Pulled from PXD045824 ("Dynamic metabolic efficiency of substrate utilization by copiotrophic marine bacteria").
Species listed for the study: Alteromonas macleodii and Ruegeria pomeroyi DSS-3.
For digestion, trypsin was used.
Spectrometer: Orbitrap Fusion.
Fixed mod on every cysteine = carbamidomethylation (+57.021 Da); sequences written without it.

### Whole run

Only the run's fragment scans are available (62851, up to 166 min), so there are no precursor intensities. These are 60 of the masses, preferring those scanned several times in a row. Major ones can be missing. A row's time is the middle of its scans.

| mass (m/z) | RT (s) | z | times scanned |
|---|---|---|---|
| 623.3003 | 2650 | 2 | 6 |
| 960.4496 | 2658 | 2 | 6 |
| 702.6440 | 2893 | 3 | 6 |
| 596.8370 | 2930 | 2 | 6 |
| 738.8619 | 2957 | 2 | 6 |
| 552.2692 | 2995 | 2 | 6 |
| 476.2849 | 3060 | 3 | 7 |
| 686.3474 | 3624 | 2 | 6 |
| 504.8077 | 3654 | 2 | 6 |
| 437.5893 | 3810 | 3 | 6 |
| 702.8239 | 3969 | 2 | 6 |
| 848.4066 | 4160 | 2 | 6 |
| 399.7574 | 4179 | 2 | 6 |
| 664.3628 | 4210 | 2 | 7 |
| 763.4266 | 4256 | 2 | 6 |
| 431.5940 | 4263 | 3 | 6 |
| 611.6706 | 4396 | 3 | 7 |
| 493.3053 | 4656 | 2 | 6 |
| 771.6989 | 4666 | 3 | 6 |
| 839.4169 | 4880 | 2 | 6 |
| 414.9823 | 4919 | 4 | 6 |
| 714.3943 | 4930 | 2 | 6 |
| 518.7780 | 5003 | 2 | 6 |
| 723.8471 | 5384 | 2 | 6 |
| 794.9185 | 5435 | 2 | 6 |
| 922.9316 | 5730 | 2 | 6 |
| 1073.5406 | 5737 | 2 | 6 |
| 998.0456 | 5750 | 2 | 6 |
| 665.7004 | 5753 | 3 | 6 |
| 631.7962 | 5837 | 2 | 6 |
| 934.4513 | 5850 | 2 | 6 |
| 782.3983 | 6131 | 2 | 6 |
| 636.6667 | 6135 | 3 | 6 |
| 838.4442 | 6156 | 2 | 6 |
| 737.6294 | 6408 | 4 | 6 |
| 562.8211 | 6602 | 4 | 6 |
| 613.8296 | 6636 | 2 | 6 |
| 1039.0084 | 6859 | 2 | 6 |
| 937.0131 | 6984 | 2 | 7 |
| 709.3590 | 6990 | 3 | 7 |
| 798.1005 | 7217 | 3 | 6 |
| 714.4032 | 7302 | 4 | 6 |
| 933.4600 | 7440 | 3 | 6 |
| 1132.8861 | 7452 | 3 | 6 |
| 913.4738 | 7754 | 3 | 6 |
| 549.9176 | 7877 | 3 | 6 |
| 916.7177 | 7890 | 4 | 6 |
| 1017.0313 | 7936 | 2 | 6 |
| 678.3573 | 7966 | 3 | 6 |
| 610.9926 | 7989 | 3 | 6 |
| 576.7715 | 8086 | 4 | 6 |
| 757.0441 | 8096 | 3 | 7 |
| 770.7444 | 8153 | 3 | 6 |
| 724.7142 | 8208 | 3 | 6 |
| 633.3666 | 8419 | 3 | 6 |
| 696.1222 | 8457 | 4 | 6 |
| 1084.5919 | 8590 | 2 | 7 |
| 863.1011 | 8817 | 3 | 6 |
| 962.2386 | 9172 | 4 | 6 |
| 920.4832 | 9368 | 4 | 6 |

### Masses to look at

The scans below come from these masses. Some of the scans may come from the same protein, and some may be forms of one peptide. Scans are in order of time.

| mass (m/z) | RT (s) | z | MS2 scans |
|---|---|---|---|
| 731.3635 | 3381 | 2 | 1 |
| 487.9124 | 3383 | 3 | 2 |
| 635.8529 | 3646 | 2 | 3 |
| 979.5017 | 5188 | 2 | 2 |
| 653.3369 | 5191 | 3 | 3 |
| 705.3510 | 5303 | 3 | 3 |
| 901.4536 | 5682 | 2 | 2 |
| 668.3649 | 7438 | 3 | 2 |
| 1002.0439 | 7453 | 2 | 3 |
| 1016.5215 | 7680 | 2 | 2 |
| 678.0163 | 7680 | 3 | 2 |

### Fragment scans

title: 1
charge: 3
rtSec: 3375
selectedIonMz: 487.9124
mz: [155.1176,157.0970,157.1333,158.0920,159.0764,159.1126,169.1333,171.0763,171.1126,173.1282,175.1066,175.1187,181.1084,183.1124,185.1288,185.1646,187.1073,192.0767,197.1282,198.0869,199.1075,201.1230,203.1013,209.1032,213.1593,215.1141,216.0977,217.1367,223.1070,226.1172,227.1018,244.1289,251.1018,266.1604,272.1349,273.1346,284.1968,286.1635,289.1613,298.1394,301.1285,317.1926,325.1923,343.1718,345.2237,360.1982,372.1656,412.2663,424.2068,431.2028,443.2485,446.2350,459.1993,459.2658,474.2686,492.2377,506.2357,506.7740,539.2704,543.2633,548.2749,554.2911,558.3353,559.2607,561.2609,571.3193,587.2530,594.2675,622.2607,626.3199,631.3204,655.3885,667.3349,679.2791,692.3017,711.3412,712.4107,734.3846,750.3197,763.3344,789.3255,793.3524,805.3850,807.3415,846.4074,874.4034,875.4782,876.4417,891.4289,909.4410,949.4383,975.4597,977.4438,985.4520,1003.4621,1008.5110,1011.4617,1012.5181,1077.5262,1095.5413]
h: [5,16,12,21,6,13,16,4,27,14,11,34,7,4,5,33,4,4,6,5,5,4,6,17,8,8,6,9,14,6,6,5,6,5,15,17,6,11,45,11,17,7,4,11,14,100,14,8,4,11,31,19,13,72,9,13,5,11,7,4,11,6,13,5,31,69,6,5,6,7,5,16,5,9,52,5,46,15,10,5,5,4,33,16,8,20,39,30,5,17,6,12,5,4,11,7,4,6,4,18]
Peak annotations: y1-NH3 (158.09) | y1 (175.12) | b3-H2O (198.09) | y2-NH3 (215.11) | b3 (216.10) | y3-NH3 (272.13) | y3 (289.16) | y4-NH3 (343.17) | y4 (360.20) | YAH internal (372.17) | SYAH internal (459.20) | y5 (459.27) | y10(2+) (506.77) | y6 (558.34) | a6 (559.26) | b6 (587.25) | y7 (655.39) | y13(2+) (667.33) | y8 (712.41) | b7 (750.32) | b8-H2O (789.33) | b8 (807.34) | y9 (875.48) | b10-H2O (985.45) | b10 (1003.46)
Proposed peptides:
  GASYAHYGPVVAGGR (prob. 99%)
Source protein: PQQ enzyme repeat family protein (SPO2329, Q5LR03)
Probably co-isolated: TTGADDRPVYHYPEAVR, 4+, precursor 487.49. Ions: b2 (203.10) | y3 (345.22) | y4 (474.27) | y5 (571.32) | y6 (734.38)

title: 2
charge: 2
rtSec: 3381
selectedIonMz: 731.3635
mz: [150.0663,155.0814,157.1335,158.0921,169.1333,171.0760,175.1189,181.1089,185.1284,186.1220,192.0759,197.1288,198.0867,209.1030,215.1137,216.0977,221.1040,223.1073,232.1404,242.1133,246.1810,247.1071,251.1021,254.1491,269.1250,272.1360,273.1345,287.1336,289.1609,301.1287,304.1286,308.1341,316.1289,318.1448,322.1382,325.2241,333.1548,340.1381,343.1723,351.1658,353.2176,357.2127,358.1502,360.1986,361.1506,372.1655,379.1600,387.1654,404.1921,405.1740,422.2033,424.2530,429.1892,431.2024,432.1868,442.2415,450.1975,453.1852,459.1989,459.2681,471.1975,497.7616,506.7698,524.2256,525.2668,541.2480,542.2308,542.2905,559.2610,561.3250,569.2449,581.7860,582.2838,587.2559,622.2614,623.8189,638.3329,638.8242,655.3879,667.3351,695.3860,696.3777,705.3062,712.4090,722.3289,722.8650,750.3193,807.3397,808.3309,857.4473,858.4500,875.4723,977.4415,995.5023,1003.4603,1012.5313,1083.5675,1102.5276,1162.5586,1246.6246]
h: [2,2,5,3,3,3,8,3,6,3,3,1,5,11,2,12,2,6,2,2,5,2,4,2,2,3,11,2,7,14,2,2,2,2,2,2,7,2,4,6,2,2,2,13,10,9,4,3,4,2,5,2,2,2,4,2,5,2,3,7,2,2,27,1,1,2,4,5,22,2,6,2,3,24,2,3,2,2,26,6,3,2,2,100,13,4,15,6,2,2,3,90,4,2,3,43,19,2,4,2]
The same neutral mass as scan 1, in a different charge state and at about the same time. Recurring here: scan 1's y3, y4, y5, y7, y8, y9, y10(2+) and y13(2+).
Peak annotations: GP internal (155.08) | y1-NH3 (158.09) | PV-CO internal (169.13) | y1 (175.12) | AH-CO internal (181.11) | PV internal (197.13) | b3-H2O (198.09) | AH internal (209.10) | y2-NH3 (215.11) | b3 (216.10) | SY-CO internal (223.11) | y2 (232.14) | SY internal (251.10) | GPV internal (254.15) | y3-NH3 (272.14) | HY-CO internal (273.13) | y3 (289.16) | HY internal (301.13) | ASY-H2O internal (304.13) | YGP internal (318.14) | ASY internal (322.14) | y4-NH3 (343.17) | a4 (351.17) | GPVV internal (353.22) | HYG internal (358.15) | y4 (360.20) | b4-H2O (361.15) | YAH internal (372.17) | b4 (379.16) | a5 (422.20) | PVVAG internal (424.25) | AHYG internal (429.19) | b5-H2O (432.19) | y5-NH3 (442.24) | b5 (450.20) | SYAH internal (459.20) | y5 (459.27) | y10(2+) (506.77) | y11(2+) (542.29) | a6 (559.26) | b6-H2O (569.24) | b6 (587.26) | y12(2+) (623.82) | y7 (655.39) | y13(2+) (667.34) | y8-NH3 (695.39) | y8 (712.41) | a7 (722.33) | b7 (750.32) | b8 (807.34) | y9-NH3 (858.45) | y9 (875.47) | y10-NH3 (995.50) | b10 (1003.46) | y10 (1012.53) | y11 (1083.57) | b11 (1102.53) | y12 (1246.62)
Proposed peptides:
  GASYAHYGPVVAGGR (prob. 99%)
Source protein: PQQ enzyme repeat family protein (SPO2329, Q5LR03)

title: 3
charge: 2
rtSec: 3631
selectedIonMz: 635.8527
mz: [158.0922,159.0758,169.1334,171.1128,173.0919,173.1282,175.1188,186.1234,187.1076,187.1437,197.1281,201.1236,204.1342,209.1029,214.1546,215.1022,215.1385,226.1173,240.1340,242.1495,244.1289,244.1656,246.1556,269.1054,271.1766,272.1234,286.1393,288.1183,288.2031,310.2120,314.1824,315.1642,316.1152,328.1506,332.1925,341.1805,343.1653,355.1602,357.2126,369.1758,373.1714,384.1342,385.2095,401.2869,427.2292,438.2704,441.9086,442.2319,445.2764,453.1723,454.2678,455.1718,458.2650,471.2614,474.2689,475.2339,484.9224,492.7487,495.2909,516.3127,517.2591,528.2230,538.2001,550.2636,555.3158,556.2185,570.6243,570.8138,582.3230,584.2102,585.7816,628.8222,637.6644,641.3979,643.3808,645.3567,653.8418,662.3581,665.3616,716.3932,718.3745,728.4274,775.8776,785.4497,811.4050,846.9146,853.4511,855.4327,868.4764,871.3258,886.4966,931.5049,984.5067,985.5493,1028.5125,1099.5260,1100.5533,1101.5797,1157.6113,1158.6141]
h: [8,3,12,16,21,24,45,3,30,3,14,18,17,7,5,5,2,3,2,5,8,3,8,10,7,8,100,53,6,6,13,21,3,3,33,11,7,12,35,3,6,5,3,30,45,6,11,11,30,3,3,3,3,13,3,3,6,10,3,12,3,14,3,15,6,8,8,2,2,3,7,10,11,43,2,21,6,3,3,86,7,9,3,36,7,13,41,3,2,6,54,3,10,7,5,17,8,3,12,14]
Peak annotations: b2 (171.11) | y2-H2O (186.12) | y2-NH3 (187.11) | y2 (204.13) | GDV internal (272.12) | b3 (286.14) | PVI internal (310.21) | y3-H2O (314.18) | y3-NH3 (315.16) | y3 (332.19) | GSPV internal (341.18) | a4 (357.21) | GDVT internal (373.17) | b4 (385.21) | PVIQ internal (438.27) | y4 (445.28) | PVIQG internal (495.29) | y6 (641.40) | y7 (728.43) | y8 (785.45) | y9 (886.50) | y12 (1157.61) | y12 isotope (1158.61)
Proposed peptides:
  IGDVTGSPVIQGK (prob. 99%)
Source protein: PQQ enzyme repeat family protein (SPO2329, Q5LR03)

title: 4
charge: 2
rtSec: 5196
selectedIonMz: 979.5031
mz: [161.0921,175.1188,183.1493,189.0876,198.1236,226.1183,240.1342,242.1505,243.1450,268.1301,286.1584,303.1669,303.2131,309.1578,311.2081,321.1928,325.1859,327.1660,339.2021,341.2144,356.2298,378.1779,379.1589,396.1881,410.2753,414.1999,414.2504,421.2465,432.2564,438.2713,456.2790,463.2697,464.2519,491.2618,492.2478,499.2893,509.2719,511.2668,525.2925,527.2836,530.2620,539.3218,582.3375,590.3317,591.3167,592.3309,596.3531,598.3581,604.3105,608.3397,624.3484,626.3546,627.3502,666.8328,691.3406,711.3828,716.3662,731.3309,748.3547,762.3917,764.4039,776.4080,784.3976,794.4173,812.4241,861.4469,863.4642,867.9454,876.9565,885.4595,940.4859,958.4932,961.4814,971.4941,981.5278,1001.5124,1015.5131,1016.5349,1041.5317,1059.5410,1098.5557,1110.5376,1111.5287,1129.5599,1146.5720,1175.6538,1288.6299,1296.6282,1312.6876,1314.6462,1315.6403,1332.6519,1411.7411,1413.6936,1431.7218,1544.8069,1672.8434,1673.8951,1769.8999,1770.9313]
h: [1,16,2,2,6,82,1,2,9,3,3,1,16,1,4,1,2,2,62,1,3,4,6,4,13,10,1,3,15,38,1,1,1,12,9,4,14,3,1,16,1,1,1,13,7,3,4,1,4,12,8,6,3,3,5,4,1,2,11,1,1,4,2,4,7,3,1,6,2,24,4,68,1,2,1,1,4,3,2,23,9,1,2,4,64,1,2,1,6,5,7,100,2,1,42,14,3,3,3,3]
Peak annotations: a2 (161.09) | y1 (175.12) | b2 (189.09) | PQ-CO internal (198.12) | PQ internal (226.12) | QL internal (242.15) | b3-H2O (268.13) | y2 (303.21) | TPQ-H2O internal (309.16) | TPQ internal (327.17) | PQL internal (339.20) | b4-H2O (396.19) | b4 (414.20) | y3-H2O (414.25) | y3 (432.26) | PQLV internal (438.27) | a5 (499.29) | b5-H2O (509.27) | b5 (527.28) | y4-NH3 (530.26) | a6 (598.36) | y5 (604.31) | b6-H2O (608.34) | PQLVW internal (624.35) | b6 (626.35) | y12(2+) (666.83) | y6 (691.34) | PQLVWS internal (711.38) | y13(2+) (716.37) | y7-NH3 (731.33) | y7 (748.35) | y14-NH3(2+) (764.40) | b7-H2O (794.42) | b7 (812.42) | y8 (861.45) | y16-NH3(2+) (876.96) | y16(2+) (885.46) | y9-H2O (940.49) | y9 (958.49) | y10-H2O (1041.53) | y10 (1059.54) | y11-NH3 (1129.56) | y11 (1146.57) | y12-H2O (1314.65) | y12-NH3 (1315.64) | y12 (1332.65) | b14 (1411.74) | y13-H2O (1413.69) | y13 (1431.72) | y14 (1544.81) | y15 (1672.84) | y16 (1769.90)
Proposed peptides:
  STPQLVWSTPIGSGDEKR (prob. 99%)
Source protein: PQQ enzyme repeat family protein (SPO2329, Q5LR03)

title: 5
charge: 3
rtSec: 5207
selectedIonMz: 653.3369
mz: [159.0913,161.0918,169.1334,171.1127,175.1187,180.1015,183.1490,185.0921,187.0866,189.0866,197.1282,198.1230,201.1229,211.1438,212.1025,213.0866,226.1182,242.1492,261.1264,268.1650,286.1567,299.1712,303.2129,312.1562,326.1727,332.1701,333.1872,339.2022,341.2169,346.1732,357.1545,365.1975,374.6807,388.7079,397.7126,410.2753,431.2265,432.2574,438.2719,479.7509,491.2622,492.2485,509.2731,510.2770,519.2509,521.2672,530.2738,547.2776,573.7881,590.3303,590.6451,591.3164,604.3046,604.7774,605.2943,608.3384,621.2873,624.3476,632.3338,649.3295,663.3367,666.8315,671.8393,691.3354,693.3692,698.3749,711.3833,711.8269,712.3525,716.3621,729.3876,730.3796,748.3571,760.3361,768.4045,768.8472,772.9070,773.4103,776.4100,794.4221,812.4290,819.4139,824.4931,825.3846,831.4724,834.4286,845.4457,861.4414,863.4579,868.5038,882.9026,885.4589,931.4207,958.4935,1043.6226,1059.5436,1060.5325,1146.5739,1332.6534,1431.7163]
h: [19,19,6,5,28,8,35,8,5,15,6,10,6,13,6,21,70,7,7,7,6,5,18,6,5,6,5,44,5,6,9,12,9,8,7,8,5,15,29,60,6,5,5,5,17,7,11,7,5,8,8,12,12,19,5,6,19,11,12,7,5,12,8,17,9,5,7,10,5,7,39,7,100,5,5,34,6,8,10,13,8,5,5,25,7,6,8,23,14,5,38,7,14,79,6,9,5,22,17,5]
Same neutral mass as scan 4, at another charge and at about the same time. Shared peaks include that scan's y9, y10, y11, y12, y12(2+), y13, y13(2+) and y16(2+).
Peak annotations: imm. W (159.09) | a2 (161.09) | IG internal (171.11) | y1 (175.12) | PI-CO internal (183.15) | b2 (189.09) | PQ-CO internal (198.12) | PI internal (211.14) | PQ internal (226.12) | QL internal (242.15) | PIG internal (268.17) | VW internal (286.16) | y2 (303.21) | PQL internal (339.20) | QLV internal (341.22) | y6(2+) (346.17) | y7(2+) (374.68) | y8(2+) (431.23) | y3 (432.26) | PQLV internal (438.27) | y9(2+) (479.75) | b5-H2O (509.27) | y10-H2O(2+) (521.27) | y10(2+) (530.27) | y4 (547.28) | y11(2+) (573.79) | y16(3+) (590.65) | y5 (604.30) | b6-H2O (608.34) | PQLVW internal (624.35) | y12(2+) (666.83) | y6 (691.34) | PQLVWS internal (711.38) | y13(2+) (716.36) | y7 (748.36) | y14(2+) (772.91) | y14(2+) isotope (773.41) | b7-H2O (794.42) | b7 (812.43) | y8 (861.44) | y16(2+) (885.46) | y9 (958.49) | y10 (1059.54) | y11 (1146.57) | y12 (1332.65) | y13 (1431.72)
Proposed peptides:
  STPQLVWSTPIGSGDEKR (prob. 99%)
Source protein: PQQ enzyme repeat family protein (SPO2329, Q5LR03)

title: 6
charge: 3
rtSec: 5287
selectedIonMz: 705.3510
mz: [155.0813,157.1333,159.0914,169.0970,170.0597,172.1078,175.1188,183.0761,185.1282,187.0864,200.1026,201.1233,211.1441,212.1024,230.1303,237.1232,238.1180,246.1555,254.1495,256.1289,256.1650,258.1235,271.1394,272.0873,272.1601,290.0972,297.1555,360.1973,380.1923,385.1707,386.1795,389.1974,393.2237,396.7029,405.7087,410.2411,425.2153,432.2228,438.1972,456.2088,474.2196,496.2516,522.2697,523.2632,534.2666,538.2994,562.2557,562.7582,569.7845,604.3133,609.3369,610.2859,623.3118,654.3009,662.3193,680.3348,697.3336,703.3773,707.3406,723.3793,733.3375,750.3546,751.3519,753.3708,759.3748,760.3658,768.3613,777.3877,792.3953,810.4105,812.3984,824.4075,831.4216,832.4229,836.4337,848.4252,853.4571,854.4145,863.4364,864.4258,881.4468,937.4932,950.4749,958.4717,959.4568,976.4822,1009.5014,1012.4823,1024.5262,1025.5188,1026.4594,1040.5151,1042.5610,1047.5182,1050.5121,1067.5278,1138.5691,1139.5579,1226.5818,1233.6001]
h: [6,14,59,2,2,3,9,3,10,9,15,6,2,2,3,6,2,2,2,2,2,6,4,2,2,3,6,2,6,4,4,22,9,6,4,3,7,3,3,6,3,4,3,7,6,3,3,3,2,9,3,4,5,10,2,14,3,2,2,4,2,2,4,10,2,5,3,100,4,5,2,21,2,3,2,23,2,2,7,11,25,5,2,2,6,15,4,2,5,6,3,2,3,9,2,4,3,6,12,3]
Peak annotations: PG internal (155.08) | imm. W (159.09) | PA internal (169.10) | AQ-CO internal (172.11) | y1 (175.12) | AQ internal (200.10) | b2 (211.14) | AW-CO internal (230.13) | PGT-H2O internal (238.12) | PGT internal (256.13) | AW internal (258.12) | AQA internal (271.14) | PAQ internal (297.16) | y7-H2O(2+) (380.19) | PGTE internal (385.17) | WAQ internal (386.18) | y7(2+) (389.20) | y3 (393.22) | b4 (410.24) | PAQQ internal (425.22) | PGTEA internal (456.21) | PAQQA internal (496.25) | y4 (522.27) | b5 (538.30) | b6 (609.34) | y5 (623.31) | y6-H2O (662.32) | y6 (680.33) | b7 (723.38) | y7-H2O (759.37) | y7-NH3 (760.37) | y7 (777.39) | b8-H2O (792.40) | b8 (810.41) | y8 (848.43) | a9 (853.46) | b9-H2O (863.44) | b9-NH3 (864.43) | b9 (881.45) | y9-H2O (958.47) | y9-NH3 (959.46) | y9 (976.48) | y10 (1047.52) | b10 (1067.53) | b11 (1138.57) | y11 (1233.60)
Proposed peptides:
  LPAQQANSAWAQAPGTEAFR (prob. 99%)
Source protein: PQQ enzyme repeat family protein (SPO2329, Q5LR03)

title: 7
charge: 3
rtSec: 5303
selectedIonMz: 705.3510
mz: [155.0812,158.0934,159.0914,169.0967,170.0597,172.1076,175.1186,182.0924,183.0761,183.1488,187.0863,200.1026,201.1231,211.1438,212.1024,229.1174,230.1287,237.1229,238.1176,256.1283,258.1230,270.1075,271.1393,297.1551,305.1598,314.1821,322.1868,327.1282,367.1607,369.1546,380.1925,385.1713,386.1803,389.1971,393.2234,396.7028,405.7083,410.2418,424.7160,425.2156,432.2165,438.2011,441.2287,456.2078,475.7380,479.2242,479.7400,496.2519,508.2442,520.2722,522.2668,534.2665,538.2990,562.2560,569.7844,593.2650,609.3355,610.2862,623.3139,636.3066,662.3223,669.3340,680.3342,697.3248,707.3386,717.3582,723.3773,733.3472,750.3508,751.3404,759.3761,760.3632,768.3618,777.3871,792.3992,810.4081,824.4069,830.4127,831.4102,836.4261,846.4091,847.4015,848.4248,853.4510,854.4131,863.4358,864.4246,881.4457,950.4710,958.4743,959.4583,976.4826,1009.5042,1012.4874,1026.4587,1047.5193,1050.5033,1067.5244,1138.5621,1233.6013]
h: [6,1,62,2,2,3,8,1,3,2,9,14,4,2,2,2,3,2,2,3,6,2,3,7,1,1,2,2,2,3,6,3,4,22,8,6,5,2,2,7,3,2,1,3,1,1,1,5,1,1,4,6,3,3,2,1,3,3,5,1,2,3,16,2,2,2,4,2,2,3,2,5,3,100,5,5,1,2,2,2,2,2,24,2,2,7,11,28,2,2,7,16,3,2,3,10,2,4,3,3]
Same precursor as scan 6 and at about the same time. Shared peaks include scan 6's y5, y6, y7, y7(2+), y8, y9, y10 and y11.
Peak annotations: PG internal (155.08) | y1-NH3 (158.09) | imm. W (159.09) | PA internal (169.10) | AQ-CO internal (172.11) | y1 (175.12) | a2 (183.15) | AQ internal (200.10) | b2 (211.14) | AW-CO internal (230.13) | PGT-H2O internal (238.12) | PGT internal (256.13) | AW internal (258.12) | AQA internal (271.14) | PAQ internal (297.16) | y2-NH3 (305.16) | y2 (322.19) | y7-H2O(2+) (380.19) | PGTE internal (385.17) | WAQ internal (386.18) | y7(2+) (389.20) | y3 (393.22) | b4 (410.24) | y8(2+) (424.72) | PAQQ internal (425.22) | PGTEA internal (456.21) | y9-H2O(2+) (479.74) | PAQQA internal (496.25) | y4 (522.27) | b5 (538.30) | b6 (609.34) | y5 (623.31) | y6-H2O (662.32) | y6 (680.33) | b7 (723.38) | y7-H2O (759.38) | y7-NH3 (760.36) | y7 (777.39) | b8-H2O (792.40) | b8 (810.41) | y8-H2O (830.41) | y8 (848.42) | a9 (853.45) | b9-H2O (863.44) | b9-NH3 (864.42) | b9 (881.45) | y9-H2O (958.47) | y9-NH3 (959.46) | y9 (976.48) | y10 (1047.52) | b10-NH3 (1050.50) | b10 (1067.52) | b11 (1138.56) | y11 (1233.60)
Proposed peptides:
  LPAQQANSAWAQAPGTEAFR (prob. 98%)
Source protein: PQQ enzyme repeat family protein (SPO2329, Q5LR03)

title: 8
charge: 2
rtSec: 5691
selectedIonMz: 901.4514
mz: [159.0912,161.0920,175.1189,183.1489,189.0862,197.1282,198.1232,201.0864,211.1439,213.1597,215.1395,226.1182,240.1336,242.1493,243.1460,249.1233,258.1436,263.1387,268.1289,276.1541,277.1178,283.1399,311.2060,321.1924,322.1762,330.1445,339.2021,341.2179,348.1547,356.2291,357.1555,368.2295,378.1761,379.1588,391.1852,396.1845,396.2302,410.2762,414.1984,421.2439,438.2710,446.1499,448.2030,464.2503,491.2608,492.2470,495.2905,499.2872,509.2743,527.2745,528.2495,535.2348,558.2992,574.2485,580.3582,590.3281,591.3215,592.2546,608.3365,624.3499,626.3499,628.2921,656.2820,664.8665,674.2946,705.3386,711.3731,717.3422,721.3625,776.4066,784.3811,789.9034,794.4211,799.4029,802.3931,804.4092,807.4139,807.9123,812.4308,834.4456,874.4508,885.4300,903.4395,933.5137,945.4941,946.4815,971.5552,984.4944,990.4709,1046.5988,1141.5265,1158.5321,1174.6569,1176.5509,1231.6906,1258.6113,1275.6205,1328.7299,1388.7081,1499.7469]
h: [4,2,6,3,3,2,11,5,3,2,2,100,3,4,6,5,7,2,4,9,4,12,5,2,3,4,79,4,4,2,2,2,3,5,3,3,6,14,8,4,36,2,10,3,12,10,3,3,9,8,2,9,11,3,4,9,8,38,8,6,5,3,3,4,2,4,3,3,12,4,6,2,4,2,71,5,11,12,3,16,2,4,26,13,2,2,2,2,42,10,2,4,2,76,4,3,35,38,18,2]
Compared with scan 5, the neutral mass is about 156.10 Da lighter. The peaks in common include that scan's b2 and b7. Shifted by that mass: scan 5's y3 to 276.15 (y2 here), y4 to 391.19 (y3 here), y5 to 448.20 (y4 here), y6 to 535.23 (y5 here), y7 to 592.25 (y6 here).
Peak annotations: imm. W (159.09) | a2 (161.09) | PI-CO internal (183.15) | b2 (189.09) | PQ-CO internal (198.12) | PI internal (211.14) | LV internal (213.16) | PQ internal (226.12) | QL internal (242.15) | a3 (258.14) | b3-H2O (268.13) | y2 (276.15) | PQL internal (339.20) | QLV internal (341.22) | y3 (391.19) | b4-H2O (396.18) | b4 (414.20) | PQLV internal (438.27) | y4 (448.20) | a5 (499.29) | b5-H2O (509.27) | b5 (527.27) | y5 (535.23) | y6-H2O (574.25) | y6 (592.25) | b6-H2O (608.34) | PQLVW internal (624.35) | b6 (626.35) | y7 (705.34) | y8-H2O (784.38) | b7-H2O (794.42) | y8 (802.39) | y15(2+) (807.41) | y15(2+) isotope (807.91) | b7 (812.43) | y9-H2O (885.43) | y9 (903.44) | y10 (990.47) | y11-H2O (1158.53) | y11 (1176.55) | y12 (1275.62) | y13 (1388.71) | y14-NH3 (1499.75)
Proposed peptides:
  STPQLVWSTPIGSGDEK (prob. 99%)
Source protein: PQQ enzyme repeat family protein (SPO2329, Q5LR03)

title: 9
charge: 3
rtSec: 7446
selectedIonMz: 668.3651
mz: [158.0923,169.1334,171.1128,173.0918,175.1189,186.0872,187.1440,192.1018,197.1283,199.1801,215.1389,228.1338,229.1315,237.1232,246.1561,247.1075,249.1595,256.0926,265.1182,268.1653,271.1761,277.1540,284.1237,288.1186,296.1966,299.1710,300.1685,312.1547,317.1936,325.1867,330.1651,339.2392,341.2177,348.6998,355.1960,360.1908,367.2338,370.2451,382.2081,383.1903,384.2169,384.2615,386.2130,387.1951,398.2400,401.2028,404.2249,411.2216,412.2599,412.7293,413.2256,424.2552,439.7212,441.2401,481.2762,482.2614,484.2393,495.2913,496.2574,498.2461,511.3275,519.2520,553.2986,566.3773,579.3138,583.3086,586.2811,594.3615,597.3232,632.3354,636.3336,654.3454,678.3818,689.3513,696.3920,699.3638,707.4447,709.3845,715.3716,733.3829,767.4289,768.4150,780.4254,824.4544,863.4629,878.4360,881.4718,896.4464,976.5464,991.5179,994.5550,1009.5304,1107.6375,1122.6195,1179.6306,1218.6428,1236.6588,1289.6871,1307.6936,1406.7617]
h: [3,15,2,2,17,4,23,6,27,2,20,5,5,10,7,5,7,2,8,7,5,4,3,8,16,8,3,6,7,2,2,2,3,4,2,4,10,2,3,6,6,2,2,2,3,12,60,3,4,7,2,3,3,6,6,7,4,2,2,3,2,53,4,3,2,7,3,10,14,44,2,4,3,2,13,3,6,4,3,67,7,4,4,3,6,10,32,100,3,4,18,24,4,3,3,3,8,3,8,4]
Peak annotations: y1-NH3 (158.09) | VA internal (171.11) | TA internal (173.09) | y1 (175.12) | AGG internal (186.09) | a2 (187.14) | b2-H2O (197.13) | b2 (215.14) | VAG internal (228.13) | y2-NH3 (229.13) | YT-CO internal (237.12) | y2 (246.16) | YT-H2O internal (247.11) | IY-CO internal (249.16) | YT internal (265.12) | b3-H2O (268.17) | IY internal (277.15) | ADP internal (284.12) | TAD internal (288.12) | PVV internal (296.20) | AGGL internal (299.17) | y3-NH3 (300.17) | DPV internal (312.15) | y3 (317.19) | TLD internal (330.17) | GGLI internal (341.22) | PVVA internal (367.23) | b4-H2O (383.19) | y4-H2O (386.21) | y4-NH3 (387.20) | b4 (401.20) | y4 (404.22) | DPVV internal (411.22) | PVVAG internal (424.26) | y8-H2O(2+) (439.72) | PVVAGG internal (481.28) | y5 (519.25) | y10-NH3(2+) (553.30) | b6-H2O (579.31) | b6 (597.32) | y6 (632.34) | y13(2+) (654.35) | b7-H2O (678.38) | b7 (696.39) | y7-H2O (715.37) | y7 (733.38) | b8 (767.43) | b9 (824.45) | b10-H2O (863.46) | y8-H2O (878.44) | b10 (881.47) | y8 (896.45) | b11-H2O (976.55) | y9-H2O (991.52) | b11 (994.56) | y9 (1009.53) | b12 (1107.64) | y10 (1122.62) | y11 (1179.63) | y12-H2O (1218.64) | y12 (1236.66) | y13-H2O (1289.69) | y13 (1307.69) | y14 (1406.76)
Proposed peptides:
  ITADPVVAGGLIYTLDSAAR (prob. 99%)
Source protein: PQQ enzyme repeat family protein (SPO2329, Q5LR03)

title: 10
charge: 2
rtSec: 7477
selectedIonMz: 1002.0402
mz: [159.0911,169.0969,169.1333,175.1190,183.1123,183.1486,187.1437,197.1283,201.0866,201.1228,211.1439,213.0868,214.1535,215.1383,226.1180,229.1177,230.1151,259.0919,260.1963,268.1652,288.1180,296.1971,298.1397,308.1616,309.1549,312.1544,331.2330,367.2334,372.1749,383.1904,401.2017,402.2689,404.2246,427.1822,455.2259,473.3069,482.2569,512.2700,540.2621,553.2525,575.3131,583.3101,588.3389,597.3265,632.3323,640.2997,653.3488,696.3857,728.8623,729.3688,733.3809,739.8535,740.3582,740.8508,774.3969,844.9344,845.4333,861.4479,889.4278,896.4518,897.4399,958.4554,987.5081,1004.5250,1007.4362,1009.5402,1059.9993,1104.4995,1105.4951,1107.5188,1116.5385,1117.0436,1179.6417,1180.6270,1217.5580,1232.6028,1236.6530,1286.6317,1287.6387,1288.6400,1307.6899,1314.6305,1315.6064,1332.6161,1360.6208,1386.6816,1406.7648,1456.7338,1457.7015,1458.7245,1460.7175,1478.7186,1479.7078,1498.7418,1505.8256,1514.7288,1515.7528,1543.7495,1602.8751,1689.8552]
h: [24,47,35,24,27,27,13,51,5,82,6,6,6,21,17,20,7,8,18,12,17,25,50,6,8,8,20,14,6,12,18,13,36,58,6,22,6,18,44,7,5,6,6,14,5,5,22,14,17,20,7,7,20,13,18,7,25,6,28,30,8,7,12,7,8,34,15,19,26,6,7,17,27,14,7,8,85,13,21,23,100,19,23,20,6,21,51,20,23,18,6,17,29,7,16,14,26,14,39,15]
Same neutral mass as scan 9, in a different charge state. Shared peaks include scan 9's y6, y7, y8, y9, y11, y12, y13 and y14.
Peak annotations: y1 (175.12) | a2 (187.14) | b2-H2O (197.13) | b2 (215.14) | b3-H2O (268.17) | TAD internal (288.12) | PVV internal (296.20) | DPV internal (312.15) | PVVA internal (367.23) | b4-H2O (383.19) | b4 (401.20) | y4 (404.22) | b6 (597.33) | y6 (632.33) | b7 (696.39) | y7 (733.38) | y8 (896.45) | y9 (1009.54) | y11 (1179.64) | y12 (1236.65) | y13 (1307.69) | y14 (1406.76) | y15 (1505.83) | y16 (1602.88)
Proposed peptides:
  ITADPVVAGGLIYTLDSAAR (prob. 99%)
Source protein: PQQ enzyme repeat family protein (SPO2329, Q5LR03)

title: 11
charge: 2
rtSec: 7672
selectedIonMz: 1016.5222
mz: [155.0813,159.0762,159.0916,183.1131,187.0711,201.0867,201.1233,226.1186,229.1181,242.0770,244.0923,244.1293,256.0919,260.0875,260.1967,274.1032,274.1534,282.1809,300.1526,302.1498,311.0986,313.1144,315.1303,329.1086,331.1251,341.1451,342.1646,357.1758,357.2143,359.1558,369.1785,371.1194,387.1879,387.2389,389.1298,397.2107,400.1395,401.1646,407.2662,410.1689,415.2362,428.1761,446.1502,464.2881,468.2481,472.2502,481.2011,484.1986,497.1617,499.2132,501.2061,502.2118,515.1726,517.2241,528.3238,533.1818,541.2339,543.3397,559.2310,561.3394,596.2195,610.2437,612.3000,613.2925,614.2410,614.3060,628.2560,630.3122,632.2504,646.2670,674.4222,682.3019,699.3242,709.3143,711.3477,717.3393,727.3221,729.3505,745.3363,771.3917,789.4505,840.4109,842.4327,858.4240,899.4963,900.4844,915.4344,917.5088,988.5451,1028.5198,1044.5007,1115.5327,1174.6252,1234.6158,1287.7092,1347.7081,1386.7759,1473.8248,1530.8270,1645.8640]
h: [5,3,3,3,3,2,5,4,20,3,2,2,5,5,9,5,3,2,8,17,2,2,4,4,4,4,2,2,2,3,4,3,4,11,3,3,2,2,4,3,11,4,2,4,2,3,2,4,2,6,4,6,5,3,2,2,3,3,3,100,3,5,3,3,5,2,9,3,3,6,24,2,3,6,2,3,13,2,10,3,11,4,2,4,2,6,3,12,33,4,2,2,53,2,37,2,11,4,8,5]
Peak annotations: PG internal (155.08) | AS internal (159.08) | imm. W (159.09) | DA internal (187.07) | a2 (201.12) | GSV-H2O internal (226.12) | b2 (229.12) | SDG-H2O internal (242.08) | QD internal (244.09) | GSV internal (244.13) | DAS-H2O internal (256.09) | SDG internal (260.09) | y2 (260.20) | DAS internal (274.10) | b3 (300.15) | PGF internal (302.15) | AQD internal (315.13) | ASDG internal (331.13) | QDL internal (357.18) | GSVI internal (357.21) | DGSV internal (359.16) | b4-H2O (369.18) | b4 (387.19) | DASD internal (389.13) | y3 (407.27) | LPGF internal (415.24) | y4 (464.29) | b5-H2O (484.20) | WAQD internal (501.21) | b5 (502.21) | b6 (559.23) | y5 (561.34) | b7-H2O (628.26) | b7 (646.27) | y6 (674.42) | a8 (717.34) | b8-H2O (727.32) | b8 (745.34) | y7 (789.45) | b9-H2O (840.41) | b9 (858.42) | y8-H2O (899.50) | y8-NH3 (900.48) | y8 (917.51) | y9 (988.55) | b10 (1044.50) | b11 (1115.53) | y10 (1174.63) | y11 (1287.71) | y12 (1386.78) | y14 (1530.83) | y15 (1645.86)
Proposed peptides:
  LDASDGSVIWAQDLPGFIK (prob. 99%)
Source protein: PQQ enzyme repeat family protein (SPO2329, Q5LR03)

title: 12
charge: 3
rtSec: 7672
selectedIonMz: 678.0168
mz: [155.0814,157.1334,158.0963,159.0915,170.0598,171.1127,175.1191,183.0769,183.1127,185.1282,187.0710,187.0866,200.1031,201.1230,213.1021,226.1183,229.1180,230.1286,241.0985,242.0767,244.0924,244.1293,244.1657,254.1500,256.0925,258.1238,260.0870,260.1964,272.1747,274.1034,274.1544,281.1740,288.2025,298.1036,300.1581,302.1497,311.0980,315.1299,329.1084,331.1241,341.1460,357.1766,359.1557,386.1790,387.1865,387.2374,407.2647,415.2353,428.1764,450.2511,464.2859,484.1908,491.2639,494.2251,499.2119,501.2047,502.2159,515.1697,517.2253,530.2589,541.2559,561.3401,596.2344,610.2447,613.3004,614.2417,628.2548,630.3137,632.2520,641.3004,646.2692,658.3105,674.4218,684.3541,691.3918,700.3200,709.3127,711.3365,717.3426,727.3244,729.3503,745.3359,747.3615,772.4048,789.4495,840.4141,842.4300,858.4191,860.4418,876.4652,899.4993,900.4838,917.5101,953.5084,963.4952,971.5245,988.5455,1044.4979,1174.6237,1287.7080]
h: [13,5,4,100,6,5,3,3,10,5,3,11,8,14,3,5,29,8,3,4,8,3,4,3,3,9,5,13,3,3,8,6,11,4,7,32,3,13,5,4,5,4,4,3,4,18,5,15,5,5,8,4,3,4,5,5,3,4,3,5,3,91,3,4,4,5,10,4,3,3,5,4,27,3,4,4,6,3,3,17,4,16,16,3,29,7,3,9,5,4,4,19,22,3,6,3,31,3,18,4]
Same neutral mass as scan 11, at another charge and at about the same time. Shared peaks include scan 11's y4, y5, y6, y7, y8, y9, y10 and y11.
Peak annotations: PG internal (155.08) | imm. W (159.09) | DA internal (187.07) | AQ internal (200.10) | a2 (201.12) | GSV-H2O internal (226.12) | b2 (229.12) | WA-CO internal (230.13) | SDG-H2O internal (242.08) | QD internal (244.09) | GSV internal (244.13) | DAS-H2O internal (256.09) | WA internal (258.12) | SDG internal (260.09) | y2 (260.20) | DAS internal (274.10) | y5(2+) (281.17) | b3 (300.16) | PGF internal (302.15) | AQD internal (315.13) | ASDG internal (331.12) | QDL internal (357.18) | DGSV internal (359.16) | WAQ internal (386.18) | b4 (387.19) | y3 (407.26) | LPGF internal (415.24) | y8-H2O(2+) (450.25) | y4 (464.29) | WAQD internal (501.20) | b5 (502.22) | y5 (561.34) | b7-H2O (628.25) | b7 (646.27) | y6 (674.42) | a8 (717.34) | b8-H2O (727.32) | b8 (745.34) | y7 (789.45) | b9-H2O (840.41) | b9 (858.42) | y8-H2O (899.50) | y8-NH3 (900.48) | y8 (917.51) | y9-NH3 (971.52) | y9 (988.55) | b10 (1044.50) | y10 (1174.62) | y11 (1287.71)
Proposed peptides:
  LDASDGSVIWAQDLPGFIK (prob. 99%)
Source protein: PQQ enzyme repeat family protein (SPO2329, Q5LR03)
Probably co-isolated: LAAEEGILTGISGGASLAAAMK, 3+, precursor 677.70. Ions: b2 (185.13) | y5 (491.26) | b7 (684.35) | y10 (876.47) | y11 (963.50)

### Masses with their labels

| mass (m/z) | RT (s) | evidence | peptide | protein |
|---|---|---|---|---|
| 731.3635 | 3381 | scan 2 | GASYAHYGPVVAGGR | PQQ enzyme repeat family protein (Q5LR03) |
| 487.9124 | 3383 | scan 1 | GASYAHYGPVVAGGR | PQQ enzyme repeat family protein (Q5LR03) |
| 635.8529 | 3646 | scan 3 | IGDVTGSPVIQGK | PQQ enzyme repeat family protein (Q5LR03) |
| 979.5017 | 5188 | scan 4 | STPQLVWSTPIGSGDEKR | PQQ enzyme repeat family protein (Q5LR03) |
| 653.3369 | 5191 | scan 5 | STPQLVWSTPIGSGDEKR | PQQ enzyme repeat family protein (Q5LR03) |
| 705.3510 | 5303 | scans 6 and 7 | LPAQQANSAWAQAPGTEAFR | PQQ enzyme repeat family protein (Q5LR03) |
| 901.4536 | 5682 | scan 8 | STPQLVWSTPIGSGDEK | PQQ enzyme repeat family protein (Q5LR03) |
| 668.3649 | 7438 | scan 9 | ITADPVVAGGLIYTLDSAAR | PQQ enzyme repeat family protein (Q5LR03) |
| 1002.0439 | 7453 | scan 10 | ITADPVVAGGLIYTLDSAAR | PQQ enzyme repeat family protein (Q5LR03) |
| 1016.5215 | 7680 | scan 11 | LDASDGSVIWAQDLPGFIK | PQQ enzyme repeat family protein (Q5LR03) |
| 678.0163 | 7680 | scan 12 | LDASDGSVIWAQDLPGFIK | PQQ enzyme repeat family protein (Q5LR03) |

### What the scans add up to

- Scans 1, 2, 3, 4, 5, 6, 7, 8, 9, 10, 11 and 12: 7 peptides of PQQ enzyme repeat family protein (SPO2329, Q5LR03). These scans cover residues 42-61, 69-86, 89-108, 268-280, 332-350 and 357-371 of its 425 residues.